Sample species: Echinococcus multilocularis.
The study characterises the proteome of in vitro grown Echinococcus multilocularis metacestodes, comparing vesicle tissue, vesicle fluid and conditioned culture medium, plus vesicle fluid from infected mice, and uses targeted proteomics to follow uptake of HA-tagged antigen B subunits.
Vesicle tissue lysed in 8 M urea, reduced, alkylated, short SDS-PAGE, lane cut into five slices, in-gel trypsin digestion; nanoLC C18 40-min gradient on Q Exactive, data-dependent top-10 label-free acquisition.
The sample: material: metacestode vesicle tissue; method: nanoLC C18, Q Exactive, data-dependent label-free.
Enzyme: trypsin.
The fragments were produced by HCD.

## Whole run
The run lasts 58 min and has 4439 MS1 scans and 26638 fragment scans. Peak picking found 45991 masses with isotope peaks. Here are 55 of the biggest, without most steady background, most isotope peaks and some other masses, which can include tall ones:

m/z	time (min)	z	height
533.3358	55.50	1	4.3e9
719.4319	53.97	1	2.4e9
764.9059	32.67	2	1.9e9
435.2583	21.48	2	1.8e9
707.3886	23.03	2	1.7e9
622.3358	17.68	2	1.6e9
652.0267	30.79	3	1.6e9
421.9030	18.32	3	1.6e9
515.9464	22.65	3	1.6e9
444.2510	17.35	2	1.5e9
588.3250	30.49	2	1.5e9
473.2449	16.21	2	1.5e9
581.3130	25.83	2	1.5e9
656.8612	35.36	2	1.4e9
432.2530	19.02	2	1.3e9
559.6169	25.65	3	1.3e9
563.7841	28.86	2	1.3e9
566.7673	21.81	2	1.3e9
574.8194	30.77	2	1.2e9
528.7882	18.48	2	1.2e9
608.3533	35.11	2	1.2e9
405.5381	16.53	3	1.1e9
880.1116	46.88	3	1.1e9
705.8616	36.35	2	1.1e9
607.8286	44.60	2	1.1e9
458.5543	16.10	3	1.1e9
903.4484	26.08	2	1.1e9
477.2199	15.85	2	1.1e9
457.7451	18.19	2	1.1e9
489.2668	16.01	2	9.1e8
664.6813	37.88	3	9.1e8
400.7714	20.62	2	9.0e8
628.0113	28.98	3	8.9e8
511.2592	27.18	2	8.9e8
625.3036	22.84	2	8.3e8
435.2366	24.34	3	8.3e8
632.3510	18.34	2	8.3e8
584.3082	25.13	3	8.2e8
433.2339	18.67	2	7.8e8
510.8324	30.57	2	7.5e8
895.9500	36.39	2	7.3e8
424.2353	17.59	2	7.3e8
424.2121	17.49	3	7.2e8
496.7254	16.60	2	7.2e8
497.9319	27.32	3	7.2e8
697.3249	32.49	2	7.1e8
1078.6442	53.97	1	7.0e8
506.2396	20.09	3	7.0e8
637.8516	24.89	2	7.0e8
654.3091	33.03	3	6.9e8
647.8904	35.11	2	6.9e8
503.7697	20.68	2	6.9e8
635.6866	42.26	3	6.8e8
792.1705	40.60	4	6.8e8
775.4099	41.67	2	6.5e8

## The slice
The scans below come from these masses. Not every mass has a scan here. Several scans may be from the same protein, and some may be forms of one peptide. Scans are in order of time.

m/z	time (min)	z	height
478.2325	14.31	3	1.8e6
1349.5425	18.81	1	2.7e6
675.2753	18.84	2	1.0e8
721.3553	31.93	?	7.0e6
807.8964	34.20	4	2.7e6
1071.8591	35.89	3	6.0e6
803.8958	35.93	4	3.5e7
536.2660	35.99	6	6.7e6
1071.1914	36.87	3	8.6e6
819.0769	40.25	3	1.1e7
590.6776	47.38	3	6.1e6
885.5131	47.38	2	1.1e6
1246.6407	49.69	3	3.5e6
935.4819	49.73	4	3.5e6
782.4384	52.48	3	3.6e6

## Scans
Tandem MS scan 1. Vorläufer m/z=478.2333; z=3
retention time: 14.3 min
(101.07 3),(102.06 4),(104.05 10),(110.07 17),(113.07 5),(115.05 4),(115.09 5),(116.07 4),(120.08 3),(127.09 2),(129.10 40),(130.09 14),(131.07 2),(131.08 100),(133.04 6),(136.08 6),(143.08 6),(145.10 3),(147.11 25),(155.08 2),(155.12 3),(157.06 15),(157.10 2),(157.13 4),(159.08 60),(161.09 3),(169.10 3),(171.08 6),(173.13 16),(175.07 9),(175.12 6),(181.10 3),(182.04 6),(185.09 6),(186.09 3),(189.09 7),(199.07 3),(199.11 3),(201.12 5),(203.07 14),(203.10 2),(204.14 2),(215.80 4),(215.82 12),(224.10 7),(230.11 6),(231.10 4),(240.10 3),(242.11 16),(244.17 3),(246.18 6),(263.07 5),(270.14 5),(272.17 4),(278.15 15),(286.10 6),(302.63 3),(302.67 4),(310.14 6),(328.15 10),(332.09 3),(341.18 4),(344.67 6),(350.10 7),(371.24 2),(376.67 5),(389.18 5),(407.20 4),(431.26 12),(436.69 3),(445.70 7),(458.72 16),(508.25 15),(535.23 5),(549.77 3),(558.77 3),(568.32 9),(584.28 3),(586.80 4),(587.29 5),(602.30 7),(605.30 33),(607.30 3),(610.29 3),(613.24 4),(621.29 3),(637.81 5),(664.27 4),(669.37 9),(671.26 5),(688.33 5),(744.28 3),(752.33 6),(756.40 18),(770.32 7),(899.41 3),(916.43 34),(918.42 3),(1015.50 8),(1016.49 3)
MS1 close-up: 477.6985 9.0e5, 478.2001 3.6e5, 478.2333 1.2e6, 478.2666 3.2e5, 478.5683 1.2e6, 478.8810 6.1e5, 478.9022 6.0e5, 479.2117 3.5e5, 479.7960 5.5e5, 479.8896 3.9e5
Best candidate: SAASTVC[+57.0215]STHGQVK
ID confidence: 99%
Fragment matches: Imm-Q = 101.07; Imm-H = 110.07; int AA-CO = 115.09; y1-H2O+ = 129.10; y1-NH3+ = 130.09; a2+ = 131.08; Imm-C(cam) = 133.04; int AA = 143.08; y1+ = 147.11; b2+ = 159.08; int ST-CO = 161.09; int ST-H2O = 171.08; int TV-CO = 173.13; int GQ = 186.09; int ST = 189.09; int TV = 201.12; b3+ = 230.11; y2+ = 246.18; y4+ = 431.26; y8++ = 458.72; y9++ = 508.25; y10-H2O++ = 549.77; y10++ = 558.77; y5+ = 568.32; y11++ = 602.30; y12++ = 637.81; y6+ = 669.37; y7+ = 756.40; y8-NH3+ = 899.41; y8+ = 916.43; y9+ = 1015.50
Probably co-isolated: SDM[+15.9949]PTEMK/2 at m/z 477.70, with b2+ = 203.07; y2+ = 278.15; b3+ = 350.10; y3+ = 407.20; y5+ = 605.30; y6+ = 752.33

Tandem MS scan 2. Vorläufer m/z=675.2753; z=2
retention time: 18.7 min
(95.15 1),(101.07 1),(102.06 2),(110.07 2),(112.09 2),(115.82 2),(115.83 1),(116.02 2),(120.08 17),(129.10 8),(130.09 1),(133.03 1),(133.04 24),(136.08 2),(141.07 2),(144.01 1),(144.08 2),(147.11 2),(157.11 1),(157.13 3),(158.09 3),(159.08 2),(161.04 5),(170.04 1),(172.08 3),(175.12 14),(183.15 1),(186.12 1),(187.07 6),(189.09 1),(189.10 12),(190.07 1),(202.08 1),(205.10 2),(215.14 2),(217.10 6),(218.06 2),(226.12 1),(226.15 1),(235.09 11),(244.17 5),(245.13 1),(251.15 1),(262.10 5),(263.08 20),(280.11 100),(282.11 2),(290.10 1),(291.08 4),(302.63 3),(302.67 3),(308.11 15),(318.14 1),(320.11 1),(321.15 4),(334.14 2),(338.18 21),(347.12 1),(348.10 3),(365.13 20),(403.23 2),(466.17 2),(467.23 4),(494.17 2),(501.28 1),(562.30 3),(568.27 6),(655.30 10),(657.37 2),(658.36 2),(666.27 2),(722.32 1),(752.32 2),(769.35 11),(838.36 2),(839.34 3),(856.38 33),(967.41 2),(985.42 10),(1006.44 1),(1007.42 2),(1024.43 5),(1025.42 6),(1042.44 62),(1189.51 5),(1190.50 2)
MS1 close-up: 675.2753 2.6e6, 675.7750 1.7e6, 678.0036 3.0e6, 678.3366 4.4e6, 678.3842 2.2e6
Best candidate: C[+57.0215]FGESNSTEYR
ID confidence: 99%
Fragment matches: Imm-E = 102.06; Imm-R-NH3 = 112.09; Imm-F = 120.08; a1+ = 133.04; Imm-Y = 136.08; y1-H2O+ = 157.11; y1-NH3+ = 158.09; int GE-CO = 159.08; y1+ = 175.12; int GE = 187.07; int ST = 189.09; int SN = 202.08; int FG = 205.10; a2+ = 280.11; b2-H2O+ = 290.10; b2+ = 308.11; y2-NH3+ = 321.15; int FGE = 334.14; y2+ = 338.18; b3-H2O+ = 347.12; b3+ = 365.13; y3+ = 467.23; b4+ = 494.17; y4+ = 568.27; y5+ = 655.30; precursor-H2O++ = 666.27; y6-NH3+ = 752.32; y6+ = 769.35; y7-H2O+ = 838.36; y7+ = 856.38; y8-H2O+ = 967.41; y8+ = 985.42; y9-H2O+ = 1024.43; y9-NH3+ = 1025.42; y9+ = 1042.44; y10+ = 1189.51

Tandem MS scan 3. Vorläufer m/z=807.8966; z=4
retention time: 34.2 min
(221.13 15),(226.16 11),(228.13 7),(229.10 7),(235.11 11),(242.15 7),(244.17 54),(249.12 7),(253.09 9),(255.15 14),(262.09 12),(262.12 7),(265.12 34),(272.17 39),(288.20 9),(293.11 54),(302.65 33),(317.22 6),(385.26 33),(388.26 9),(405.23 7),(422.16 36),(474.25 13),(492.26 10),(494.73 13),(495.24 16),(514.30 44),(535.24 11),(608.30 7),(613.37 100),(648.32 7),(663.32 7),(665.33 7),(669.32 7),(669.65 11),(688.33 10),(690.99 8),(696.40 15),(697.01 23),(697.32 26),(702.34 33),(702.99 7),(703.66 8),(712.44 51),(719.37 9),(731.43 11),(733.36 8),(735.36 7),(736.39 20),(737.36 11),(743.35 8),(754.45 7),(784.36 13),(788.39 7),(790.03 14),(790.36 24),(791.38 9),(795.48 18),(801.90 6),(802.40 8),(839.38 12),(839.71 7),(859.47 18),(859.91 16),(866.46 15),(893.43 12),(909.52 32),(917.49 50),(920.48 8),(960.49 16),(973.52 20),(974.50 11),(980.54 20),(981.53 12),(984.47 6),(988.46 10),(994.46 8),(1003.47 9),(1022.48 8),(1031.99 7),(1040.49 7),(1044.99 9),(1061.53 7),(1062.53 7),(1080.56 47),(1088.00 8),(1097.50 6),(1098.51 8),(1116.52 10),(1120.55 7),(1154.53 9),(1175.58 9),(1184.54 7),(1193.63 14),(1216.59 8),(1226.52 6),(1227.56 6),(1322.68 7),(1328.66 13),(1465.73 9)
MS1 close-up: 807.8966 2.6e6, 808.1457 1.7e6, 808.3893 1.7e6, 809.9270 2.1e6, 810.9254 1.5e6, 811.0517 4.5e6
Best candidate: HGPISPFHDINLHHDSSNTFNM[+15.9949]VVEIPR with an M+2 precursor
ID confidence: 95%
Fragment matches: y2-NH3+ = 255.15; y2+ = 272.17; y3+ = 385.26; b4+ = 405.23; b5-H2O+ = 474.25; b5+ = 492.26; b9++ = 494.73; b9++ iso1 = 495.24; y4+ = 514.30; b11++ = 608.30; y5+ = 613.37; b18+++ = 669.32; b18+++ iso1 = 669.65; b19+++ = 702.99; y6+ = 712.44; b13++ = 733.36; b7+ = 736.39; b21+++ = 790.03; b21+++ iso1 = 790.36; y7-CH4SO+ = 795.48; b14++ = 801.90; b14++ iso1 = 802.40; y7+ = 859.47; y8-CH4SO+ = 909.52; y8+ = 973.52; b9+ = 988.46; b18-H2O++ = 994.46; b18++ = 1003.47; b19-H2O++ = 1044.99; b21++ = 1184.54; b12+ = 1328.66; b13+ = 1465.73

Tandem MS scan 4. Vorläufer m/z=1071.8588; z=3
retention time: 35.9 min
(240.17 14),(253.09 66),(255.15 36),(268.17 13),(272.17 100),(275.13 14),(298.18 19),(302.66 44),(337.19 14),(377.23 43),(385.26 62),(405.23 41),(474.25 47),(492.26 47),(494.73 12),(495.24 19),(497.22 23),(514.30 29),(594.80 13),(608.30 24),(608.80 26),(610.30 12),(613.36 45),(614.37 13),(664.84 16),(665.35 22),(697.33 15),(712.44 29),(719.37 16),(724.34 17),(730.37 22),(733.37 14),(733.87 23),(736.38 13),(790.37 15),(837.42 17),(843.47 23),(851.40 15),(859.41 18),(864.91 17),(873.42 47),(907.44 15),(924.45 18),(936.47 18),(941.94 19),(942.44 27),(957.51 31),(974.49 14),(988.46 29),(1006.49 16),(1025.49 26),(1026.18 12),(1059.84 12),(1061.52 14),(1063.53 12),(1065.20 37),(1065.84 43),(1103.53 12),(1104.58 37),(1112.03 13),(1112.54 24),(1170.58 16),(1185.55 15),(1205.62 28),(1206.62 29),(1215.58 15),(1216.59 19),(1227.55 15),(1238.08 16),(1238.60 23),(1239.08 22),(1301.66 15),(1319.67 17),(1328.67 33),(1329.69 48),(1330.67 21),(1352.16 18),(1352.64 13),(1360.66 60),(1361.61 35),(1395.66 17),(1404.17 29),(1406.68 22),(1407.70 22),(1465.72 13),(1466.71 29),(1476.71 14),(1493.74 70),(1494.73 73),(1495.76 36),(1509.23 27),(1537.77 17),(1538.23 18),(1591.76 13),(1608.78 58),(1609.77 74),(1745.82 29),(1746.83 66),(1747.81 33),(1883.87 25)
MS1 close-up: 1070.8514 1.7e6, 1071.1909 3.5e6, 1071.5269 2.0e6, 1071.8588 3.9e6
Best candidate: HGPISPFHDINLHHDSSNTFNMVVEIPR with an M+3 precursor
ID confidence: 85%
Runners-up: HGPISPFHDINLHHDSSN[+0.9840]TFNMVVEIPR with an M+2 precursor (10%)
Fragment matches for the first candidate: int HD = 253.09; y2-NH3+ = 255.15; int GPI = 268.17; y2+ = 272.17; int HH = 275.13; y5-H2O++ = 298.18; a4+ = 377.23; y3+ = 385.26; b4+ = 405.23; b5-H2O+ = 474.25; b5+ = 492.26; b9++ = 494.73; int PFHD = 497.22; y4+ = 514.30; y10-NH3++ = 594.80; b11++ = 608.30; b11++ iso1 = 608.80; int PFHDI = 610.30; y5+ = 613.36; b12++ = 664.84; b12++ iso1 = 665.35; y6+ = 712.44; int PFHDIN = 724.34; b13++ = 733.37; b13++ iso1 = 733.87; b7+ = 736.38; y7+ = 843.47; b15++ = 859.41; y15-NH3++ = 864.91; b8+ = 873.42; y16++ = 941.94; y16++ iso1 = 942.44; y8+ = 957.51; b9+ = 988.46; precursor-NH3+++ = 1065.20; y19-NH3++ = 1103.53; y9+ = 1104.58; y10+ = 1205.62; y10+ iso1 = 1206.62; b11+ = 1215.58; b11+ iso1 = 1216.59; y21++ = 1238.08; y11-H2O+ = 1301.66; y11+ = 1319.67; b12+ = 1328.67; y12+ = 1406.68; b13+ = 1465.72; b13+ iso1 = 1466.71; y13-NH3+ = 1476.71; y13+ = 1493.74; y13+ iso1 = 1494.73; y14-NH3+ = 1591.76; y14+ = 1608.78; y15+ = 1745.82; y15+ iso1 = 1746.83

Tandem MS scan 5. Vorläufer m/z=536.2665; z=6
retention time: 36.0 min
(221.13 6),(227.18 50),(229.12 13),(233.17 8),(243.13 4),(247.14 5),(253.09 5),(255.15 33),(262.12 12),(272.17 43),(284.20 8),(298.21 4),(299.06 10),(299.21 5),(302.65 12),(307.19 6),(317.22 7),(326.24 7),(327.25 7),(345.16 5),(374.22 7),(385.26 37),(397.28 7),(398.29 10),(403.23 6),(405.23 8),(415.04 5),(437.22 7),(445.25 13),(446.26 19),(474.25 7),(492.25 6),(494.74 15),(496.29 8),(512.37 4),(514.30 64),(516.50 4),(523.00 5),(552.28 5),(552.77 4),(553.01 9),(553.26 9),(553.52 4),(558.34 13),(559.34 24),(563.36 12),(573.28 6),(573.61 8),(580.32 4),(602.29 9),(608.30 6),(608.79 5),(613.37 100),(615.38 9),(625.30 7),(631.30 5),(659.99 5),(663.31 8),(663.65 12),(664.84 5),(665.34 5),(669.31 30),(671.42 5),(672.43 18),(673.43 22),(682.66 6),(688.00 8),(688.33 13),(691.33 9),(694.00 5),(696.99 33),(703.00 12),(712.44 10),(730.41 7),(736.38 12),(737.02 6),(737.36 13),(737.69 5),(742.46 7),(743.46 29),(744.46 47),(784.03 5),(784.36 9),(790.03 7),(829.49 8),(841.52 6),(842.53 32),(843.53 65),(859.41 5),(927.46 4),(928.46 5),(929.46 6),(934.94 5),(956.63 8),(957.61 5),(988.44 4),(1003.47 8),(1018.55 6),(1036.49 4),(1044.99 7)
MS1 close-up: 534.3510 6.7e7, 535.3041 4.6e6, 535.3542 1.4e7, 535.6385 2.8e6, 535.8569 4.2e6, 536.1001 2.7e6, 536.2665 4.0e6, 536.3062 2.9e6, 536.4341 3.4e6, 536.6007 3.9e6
Best candidate: HGPISPFHDINLHHDSSNTFNMVVEIPR with an M+2 precursor
ID confidence: 95%
Fragment matches: y2-NH3+ = 255.15; y2+ = 272.17; y5++ = 307.19; int NMV = 345.16; y3+ = 385.26; b4+ = 405.23; b8++ = 437.22; b5-H2O+ = 474.25; b5+ = 492.25; b9++ = 494.74; y4-H2O+ = 496.29; y4+ = 514.30; b15+++ = 573.28; b15+++ iso1 = 573.61; b16+++ = 602.29; b11++ = 608.30; y5+ = 613.37; b17+++ = 631.30; b12++ = 664.84; b12++ iso1 = 665.34; b18+++ = 669.31; b19+++ = 703.00; y6+ = 712.44; b7+ = 736.38; b21+++ = 790.03; b15++ = 859.41; b18++ = 1003.47; b19-H2O++ = 1044.99

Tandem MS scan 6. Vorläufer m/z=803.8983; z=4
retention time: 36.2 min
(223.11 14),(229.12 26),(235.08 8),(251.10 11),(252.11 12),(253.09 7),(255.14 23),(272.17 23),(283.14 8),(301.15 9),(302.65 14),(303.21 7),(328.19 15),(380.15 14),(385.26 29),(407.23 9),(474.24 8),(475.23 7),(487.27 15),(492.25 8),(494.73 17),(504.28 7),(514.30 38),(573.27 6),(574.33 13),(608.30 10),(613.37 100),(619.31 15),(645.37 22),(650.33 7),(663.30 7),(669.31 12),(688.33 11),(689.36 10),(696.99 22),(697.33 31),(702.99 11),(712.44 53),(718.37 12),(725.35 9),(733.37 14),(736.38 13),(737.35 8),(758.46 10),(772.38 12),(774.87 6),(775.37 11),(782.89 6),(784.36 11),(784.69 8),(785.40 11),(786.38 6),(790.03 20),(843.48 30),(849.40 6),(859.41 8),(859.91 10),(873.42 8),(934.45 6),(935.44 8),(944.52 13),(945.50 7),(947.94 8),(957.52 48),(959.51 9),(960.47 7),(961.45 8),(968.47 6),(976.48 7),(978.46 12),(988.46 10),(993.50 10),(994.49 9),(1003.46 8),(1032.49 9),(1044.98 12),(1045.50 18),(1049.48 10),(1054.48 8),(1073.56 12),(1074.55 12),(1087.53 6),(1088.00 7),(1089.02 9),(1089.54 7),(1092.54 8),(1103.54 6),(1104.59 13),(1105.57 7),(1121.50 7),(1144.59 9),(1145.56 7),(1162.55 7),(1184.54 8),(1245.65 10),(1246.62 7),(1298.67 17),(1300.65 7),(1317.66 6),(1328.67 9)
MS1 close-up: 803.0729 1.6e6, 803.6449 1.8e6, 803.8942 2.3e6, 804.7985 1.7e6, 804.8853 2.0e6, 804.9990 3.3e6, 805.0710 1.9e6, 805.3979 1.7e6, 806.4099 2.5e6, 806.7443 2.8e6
Best candidate: HGPISPFHDINLHHDSSNTFNMVVEIPR with an M+2 precursor
ID confidence: 98%
Fragment matches: int DI = 229.12; int HD = 253.09; y2-NH3+ = 255.14; y2+ = 272.17; int VVE = 328.19; y3+ = 385.26; b5-H2O+ = 474.24; b5+ = 492.25; b9++ = 494.73; y4+ = 514.30; b15+++ = 573.27; b11++ = 608.30; y5+ = 613.37; b18+++ = 669.31; b19+++ = 702.99; y6+ = 712.44; b7-H2O+ = 718.37; b13++ = 733.37; b7+ = 736.38; b21+++ = 790.03; y7+ = 843.48; b15++ = 859.41; b15++ iso1 = 859.91; b8+ = 873.42; y8+ = 957.52; a9+ = 960.47; b9+ = 988.46; b18++ = 1003.46; b19-H2O++ = 1044.98; b19-NH3++ = 1045.50; y19-NH3++ = 1103.54; y9+ = 1104.59; b21++ = 1184.54; b12+ = 1328.67

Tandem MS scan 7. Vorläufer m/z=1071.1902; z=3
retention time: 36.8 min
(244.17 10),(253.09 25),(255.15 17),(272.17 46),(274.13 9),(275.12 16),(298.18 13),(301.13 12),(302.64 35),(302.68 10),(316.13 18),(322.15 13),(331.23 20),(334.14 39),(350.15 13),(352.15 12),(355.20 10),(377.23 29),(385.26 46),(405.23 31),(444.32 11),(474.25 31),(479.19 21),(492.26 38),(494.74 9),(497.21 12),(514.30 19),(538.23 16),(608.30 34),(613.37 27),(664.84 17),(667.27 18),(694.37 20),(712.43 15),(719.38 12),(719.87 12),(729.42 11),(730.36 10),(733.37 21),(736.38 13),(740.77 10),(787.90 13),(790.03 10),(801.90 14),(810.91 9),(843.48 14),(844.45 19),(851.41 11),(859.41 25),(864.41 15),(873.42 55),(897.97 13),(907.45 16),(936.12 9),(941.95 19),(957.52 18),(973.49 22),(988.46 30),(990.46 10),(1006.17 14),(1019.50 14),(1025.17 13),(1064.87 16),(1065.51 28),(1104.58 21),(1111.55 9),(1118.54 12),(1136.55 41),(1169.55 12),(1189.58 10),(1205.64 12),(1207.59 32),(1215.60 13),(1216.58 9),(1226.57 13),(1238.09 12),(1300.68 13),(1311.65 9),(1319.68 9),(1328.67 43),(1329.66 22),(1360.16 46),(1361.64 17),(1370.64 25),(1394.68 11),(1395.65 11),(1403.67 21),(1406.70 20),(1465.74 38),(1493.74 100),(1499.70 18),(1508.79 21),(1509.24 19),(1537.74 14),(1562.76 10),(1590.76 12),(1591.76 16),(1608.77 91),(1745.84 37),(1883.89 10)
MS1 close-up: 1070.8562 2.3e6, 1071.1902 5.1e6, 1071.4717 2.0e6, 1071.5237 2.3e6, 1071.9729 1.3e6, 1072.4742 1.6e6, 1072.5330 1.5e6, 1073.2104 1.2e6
Best candidate: HGPISPFHDINLHHDSSNTFNMVVEIPR with an M+1 precursor
ID confidence: 99%
Fragment matches: int HD = 253.09; y2-NH3+ = 255.15; y2+ = 272.17; b3-H2O+ = 274.13; int HH = 275.12; y5-H2O++ = 298.18; int GPIS = 355.20; a4+ = 377.23; y3+ = 385.26; b4+ = 405.23; b5-H2O+ = 474.25; b5+ = 492.26; b9++ = 494.74; int PFHD = 497.21; y4+ = 514.30; b11++ = 608.30; y5+ = 613.37; b12++ = 664.84; y6+ = 712.43; b13++ = 733.37; b7+ = 736.38; b14++ = 801.90; y7+ = 843.48; b15++ = 859.41; y15-H2O++ = 864.41; y16++ = 941.95; y8+ = 957.52; b9+ = 988.46; y26+++ = 1006.17; y27+++ = 1025.17; precursor-H2O+++ = 1064.87; y9+ = 1104.58; b20-H2O++ = 1118.54; y10+ = 1205.64; b11+ = 1215.60; y21++ = 1238.09; a12+ = 1300.68; y22++ = 1311.65; y11+ = 1319.68; b12+ = 1328.67; y23++ = 1360.16; y24-H2O++ = 1394.68; y24++ = 1403.67; y12+ = 1406.70; b13+ = 1465.74; y13+ = 1493.74; y14-H2O+ = 1590.76; y14-NH3+ = 1591.76; y14+ = 1608.77; y15+ = 1745.84

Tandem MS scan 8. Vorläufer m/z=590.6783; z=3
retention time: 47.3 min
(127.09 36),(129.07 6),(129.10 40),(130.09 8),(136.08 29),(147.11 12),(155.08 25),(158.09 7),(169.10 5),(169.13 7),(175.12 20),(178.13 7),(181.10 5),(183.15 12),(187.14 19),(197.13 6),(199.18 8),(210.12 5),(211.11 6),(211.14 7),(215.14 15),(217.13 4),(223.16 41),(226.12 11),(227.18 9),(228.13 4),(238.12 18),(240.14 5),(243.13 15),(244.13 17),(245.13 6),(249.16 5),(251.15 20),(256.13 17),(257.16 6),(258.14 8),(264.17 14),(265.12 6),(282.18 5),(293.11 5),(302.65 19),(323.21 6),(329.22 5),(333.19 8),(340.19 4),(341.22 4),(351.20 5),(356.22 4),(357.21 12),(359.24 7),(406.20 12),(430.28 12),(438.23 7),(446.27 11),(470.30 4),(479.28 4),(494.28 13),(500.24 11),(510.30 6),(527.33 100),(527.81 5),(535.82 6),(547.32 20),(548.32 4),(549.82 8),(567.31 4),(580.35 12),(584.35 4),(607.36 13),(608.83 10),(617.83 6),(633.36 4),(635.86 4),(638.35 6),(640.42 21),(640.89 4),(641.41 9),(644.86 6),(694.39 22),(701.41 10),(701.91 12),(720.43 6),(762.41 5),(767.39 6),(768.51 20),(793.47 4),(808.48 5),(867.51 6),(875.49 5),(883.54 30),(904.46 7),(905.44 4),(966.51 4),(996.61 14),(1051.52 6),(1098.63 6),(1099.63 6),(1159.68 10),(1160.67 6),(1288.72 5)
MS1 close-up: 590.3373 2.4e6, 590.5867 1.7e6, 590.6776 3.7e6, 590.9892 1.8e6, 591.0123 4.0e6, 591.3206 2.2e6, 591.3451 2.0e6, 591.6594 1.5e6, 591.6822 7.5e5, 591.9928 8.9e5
Best candidate: GPTLLEYLDKLPALAR
ID confidence: 99%
Fragment matches: a2+ = 127.09; Imm-Y = 136.08; b2+ = 155.08; y1-NH3+ = 158.09; y1+ = 175.12; a3+ = 228.13; b3-H2O+ = 238.12; b3+ = 256.13; y5++ = 264.17; int LPA = 282.18; b4-H2O+ = 351.20; int LLE = 356.22; int LDK = 357.21; y3+ = 359.24; int LEY = 406.20; y4+ = 430.28; int LDKL = 470.30; y5-NH3+ = 510.30; y5+ = 527.33; y10++ = 580.35; y11-H2O++ = 635.86; y6+ = 640.42; y11++ = 644.86; y12++ = 701.41; y7+ = 768.51; y14++ = 808.48; y8+ = 883.54; y9+ = 996.61; y10+ = 1159.68; y11+ = 1288.72
Probably co-isolated: HISGVILFHETVYQK/3 at m/z 590.99, with y1+ = 147.11; b2+ = 251.15; y3+ = 438.23; b5+ = 494.28; b6+ = 607.36; y5+ = 638.35; y6+ = 767.39; b8+ = 867.51; y7+ = 904.46; y8+ = 1051.52

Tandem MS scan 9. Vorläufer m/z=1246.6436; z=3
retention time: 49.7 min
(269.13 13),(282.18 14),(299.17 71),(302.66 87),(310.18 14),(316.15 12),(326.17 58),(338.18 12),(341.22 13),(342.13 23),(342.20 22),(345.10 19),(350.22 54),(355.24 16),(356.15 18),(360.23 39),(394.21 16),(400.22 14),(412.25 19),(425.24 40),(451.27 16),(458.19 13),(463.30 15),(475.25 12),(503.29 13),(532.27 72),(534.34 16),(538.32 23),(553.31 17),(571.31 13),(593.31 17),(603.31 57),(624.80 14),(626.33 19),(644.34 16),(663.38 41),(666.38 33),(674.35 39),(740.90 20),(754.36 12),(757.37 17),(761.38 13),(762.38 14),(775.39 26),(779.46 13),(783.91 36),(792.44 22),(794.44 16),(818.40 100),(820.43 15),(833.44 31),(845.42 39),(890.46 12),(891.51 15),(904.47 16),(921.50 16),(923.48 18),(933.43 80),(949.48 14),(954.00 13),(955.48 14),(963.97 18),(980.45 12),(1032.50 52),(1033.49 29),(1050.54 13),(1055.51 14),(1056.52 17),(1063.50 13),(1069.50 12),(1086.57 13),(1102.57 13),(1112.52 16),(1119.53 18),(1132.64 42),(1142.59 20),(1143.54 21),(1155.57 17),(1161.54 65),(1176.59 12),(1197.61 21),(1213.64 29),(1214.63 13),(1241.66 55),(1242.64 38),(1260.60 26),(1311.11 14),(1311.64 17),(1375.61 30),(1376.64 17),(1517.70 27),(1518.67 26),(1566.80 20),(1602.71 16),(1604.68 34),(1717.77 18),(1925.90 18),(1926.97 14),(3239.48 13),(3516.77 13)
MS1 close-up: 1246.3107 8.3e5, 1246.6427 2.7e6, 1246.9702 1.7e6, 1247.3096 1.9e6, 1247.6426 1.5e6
Best candidate: GQILTMMPNRVPVEVLQILNDDVEVDGSAAGDNVK with an M+1 precursor
ID confidence: 90%
Fragment matches: b3+ = 299.17; int PVE = 326.17; int VLQ = 341.22; int EVL = 342.20; int NDD = 345.10; int QIL = 355.24; y3+ = 360.23; b4+ = 412.25; int VPVE = 425.24; int LNDD = 458.19; y4+ = 475.25; y5+ = 532.27; int PVEVL = 538.32; y6+ = 603.31; b6-H2O+ = 626.33; b6+ = 644.34; int PVEVLQ = 666.38; y7+ = 674.35; b7-H2O+ = 757.37; y8+ = 761.38; y8+ iso1 = 762.38; b7+ = 775.39; b14++ = 783.91; y9+ = 818.40; b15++ = 833.44; y10+ = 933.43; b17++ = 954.00; y11+ = 1032.50; b10+ = 1142.59; y12-H2O+ = 1143.54; y12+ = 1161.54; b11+ = 1241.66; y13+ = 1260.60; y14+ = 1375.61; b14+ = 1566.80; y16+ = 1604.68; y17+ = 1717.77

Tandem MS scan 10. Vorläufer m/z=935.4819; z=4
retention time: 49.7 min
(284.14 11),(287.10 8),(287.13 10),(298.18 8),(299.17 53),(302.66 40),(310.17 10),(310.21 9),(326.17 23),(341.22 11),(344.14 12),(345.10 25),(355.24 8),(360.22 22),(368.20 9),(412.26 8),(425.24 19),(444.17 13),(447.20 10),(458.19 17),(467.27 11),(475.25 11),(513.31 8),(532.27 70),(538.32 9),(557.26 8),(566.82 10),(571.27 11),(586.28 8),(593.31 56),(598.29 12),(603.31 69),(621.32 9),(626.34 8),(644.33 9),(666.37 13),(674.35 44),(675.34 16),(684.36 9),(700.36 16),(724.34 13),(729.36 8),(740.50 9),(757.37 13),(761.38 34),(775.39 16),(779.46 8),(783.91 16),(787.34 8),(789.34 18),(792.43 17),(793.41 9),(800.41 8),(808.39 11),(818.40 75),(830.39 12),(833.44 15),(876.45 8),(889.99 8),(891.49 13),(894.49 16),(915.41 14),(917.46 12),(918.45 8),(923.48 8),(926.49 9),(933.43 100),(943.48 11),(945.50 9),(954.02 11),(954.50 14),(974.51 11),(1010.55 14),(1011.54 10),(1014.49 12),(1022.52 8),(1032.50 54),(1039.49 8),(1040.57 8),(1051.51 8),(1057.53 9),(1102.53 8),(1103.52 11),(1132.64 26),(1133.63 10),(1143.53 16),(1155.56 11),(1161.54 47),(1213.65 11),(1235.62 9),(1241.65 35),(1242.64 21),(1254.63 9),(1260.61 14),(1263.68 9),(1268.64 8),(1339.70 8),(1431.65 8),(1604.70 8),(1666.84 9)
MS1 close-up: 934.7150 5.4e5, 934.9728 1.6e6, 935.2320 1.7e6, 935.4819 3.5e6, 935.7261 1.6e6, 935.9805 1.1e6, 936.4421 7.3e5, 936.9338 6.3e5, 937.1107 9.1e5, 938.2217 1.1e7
Best candidate: GQILTMMPNRVPVEVLQILNDDVEVDGSAAGDNVK with an M+2 precursor
ID confidence: 98%
Fragment matches: int GDN = 287.10; int GSAA = 287.13; b3+ = 299.17; int PVE = 326.17; int VLQ = 341.22; int DVE = 344.14; int NDD = 345.10; int QIL = 355.24; y3+ = 360.22; int PNR = 368.20; b4+ = 412.26; int VPVE = 425.24; int NDDV = 444.17; int LNDD = 458.19; int PNRV = 467.27; y4+ = 475.25; b5+ = 513.31; y5+ = 532.27; int PVEVL = 538.32; y6-NH3+ = 586.28; y6+ = 603.31; b11++ = 621.32; b6-H2O+ = 626.34; y7+ = 674.35; b7-H2O+ = 757.37; y8+ = 761.38; b7+ = 775.39; b14++ = 783.91; y9+ = 818.40; b15++ = 833.44; b16++ = 889.99; y10-H2O+ = 915.41; y10+ = 933.43; b17-NH3++ = 945.50; b17++ = 954.02; b18++ = 1010.55; y11-H2O+ = 1014.49; y11+ = 1032.50; y12-H2O+ = 1143.53; y12+ = 1161.54; a11+ = 1213.65; b11+ = 1241.65; y13+ = 1260.61; y16+ = 1604.70

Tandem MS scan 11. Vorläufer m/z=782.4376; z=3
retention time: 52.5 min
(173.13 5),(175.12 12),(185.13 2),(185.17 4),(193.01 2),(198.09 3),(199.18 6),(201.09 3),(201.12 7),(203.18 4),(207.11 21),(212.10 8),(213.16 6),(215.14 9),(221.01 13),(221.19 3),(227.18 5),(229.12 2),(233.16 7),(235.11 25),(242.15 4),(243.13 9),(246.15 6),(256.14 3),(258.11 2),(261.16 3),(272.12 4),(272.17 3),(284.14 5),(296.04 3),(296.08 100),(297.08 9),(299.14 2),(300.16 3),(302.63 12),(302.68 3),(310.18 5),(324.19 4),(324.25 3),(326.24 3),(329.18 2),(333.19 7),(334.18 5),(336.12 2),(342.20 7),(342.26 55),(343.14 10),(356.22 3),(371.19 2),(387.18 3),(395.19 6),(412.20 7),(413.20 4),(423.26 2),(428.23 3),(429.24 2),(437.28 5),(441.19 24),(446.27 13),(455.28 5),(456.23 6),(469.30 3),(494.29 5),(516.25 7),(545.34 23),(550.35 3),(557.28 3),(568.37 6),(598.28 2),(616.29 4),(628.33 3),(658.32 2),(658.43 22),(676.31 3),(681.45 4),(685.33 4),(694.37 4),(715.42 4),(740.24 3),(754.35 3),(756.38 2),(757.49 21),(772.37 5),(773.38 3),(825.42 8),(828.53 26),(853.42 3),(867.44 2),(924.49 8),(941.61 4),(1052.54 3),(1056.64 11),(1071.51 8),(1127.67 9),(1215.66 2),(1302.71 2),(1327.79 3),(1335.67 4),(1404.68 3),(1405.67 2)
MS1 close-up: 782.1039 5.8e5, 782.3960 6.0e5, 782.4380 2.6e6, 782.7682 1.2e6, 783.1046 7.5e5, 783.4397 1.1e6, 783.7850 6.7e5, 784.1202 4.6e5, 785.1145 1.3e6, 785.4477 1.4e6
Best candidate: SFVPNMITGASIADIAVLVISAR
ID confidence: 99%
Fragment matches: y1+ = 175.12; a2+ = 207.11; b2+ = 235.11; y2+ = 246.15; int IAD = 300.16; int LVI = 326.24; int GASI = 329.18; y3+ = 333.19; b3+ = 334.18; int PNM = 343.14; int SIAD = 387.18; y4-NH3+ = 429.24; y4+ = 446.27; int PNMI = 456.23; y5+ = 545.34; y6+ = 658.43; b6+ = 676.31; y7+ = 757.49; b7-NH3+ = 772.37; y8+ = 828.53; y9+ = 941.61; y10+ = 1056.64; y11+ = 1127.67; y13+ = 1327.79; b14+ = 1404.68

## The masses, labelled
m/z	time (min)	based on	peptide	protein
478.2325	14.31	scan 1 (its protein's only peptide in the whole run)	SAASTVC[+57.0215]STHGQVK	Squamous cell carcinoma antigen (A0A068YA00) (rests on one peptide)
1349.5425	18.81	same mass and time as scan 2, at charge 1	C[+57.0215]FGESNSTEYR	Inorganic pyrophosphatase (A0A068Y611)
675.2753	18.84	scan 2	C[+57.0215]FGESNSTEYR	Inorganic pyrophosphatase (A0A068Y611)
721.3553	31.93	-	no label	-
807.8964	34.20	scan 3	HGPISPFHDINLHHDSSNTFNM[+15.9949]VVEIPR with an M+2 precursor	Inorganic pyrophosphatase (A0A068Y611)
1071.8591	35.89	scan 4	HGPISPFHDINLHHDSSNTFNMVVEIPR with an M+3 precursor	Inorganic pyrophosphatase (A0A068Y611)
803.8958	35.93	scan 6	HGPISPFHDINLHHDSSNTFNMVVEIPR with an M+2 precursor	Inorganic pyrophosphatase (A0A068Y611)
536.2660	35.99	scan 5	HGPISPFHDINLHHDSSNTFNMVVEIPR with an M+2 precursor	Inorganic pyrophosphatase (A0A068Y611)
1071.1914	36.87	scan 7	HGPISPFHDINLHHDSSNTFNMVVEIPR with an M+1 precursor	Inorganic pyrophosphatase (A0A068Y611)
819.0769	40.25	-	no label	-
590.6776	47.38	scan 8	GPTLLEYLDKLPALAR	G1 to s phase transition protein (A0A087VZA5)
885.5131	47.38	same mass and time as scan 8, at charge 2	GPTLLEYLDKLPALAR	G1 to s phase transition protein (A0A087VZA5)
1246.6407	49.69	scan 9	GQILTMMPNRVPVEVLQILNDDVEVDGSAAGDNVK with an M+1 precursor	G1 to s phase transition protein (A0A087VZA5)
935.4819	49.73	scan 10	GQILTMMPNRVPVEVLQILNDDVEVDGSAAGDNVK with an M+2 precursor	G1 to s phase transition protein (A0A087VZA5)
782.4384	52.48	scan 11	SFVPNMITGASIADIAVLVISAR	G1 to s phase transition protein (A0A087VZA5)

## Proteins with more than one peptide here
- Scans 2, 3, 4, 5, 6 and 7: 2 peptides of Inorganic pyrophosphatase (EmuJ_000487400, A0A068Y611). These scans cover residues 8-18 and 25-52 of its 288 residues.
- Scans 8, 9, 10 and 11: 3 peptides of G1 to s phase transition protein (EmuJ_000136000, A0A087VZA5). These scans cover residues 196-218, 295-310 and 343-377 of its 515 residues.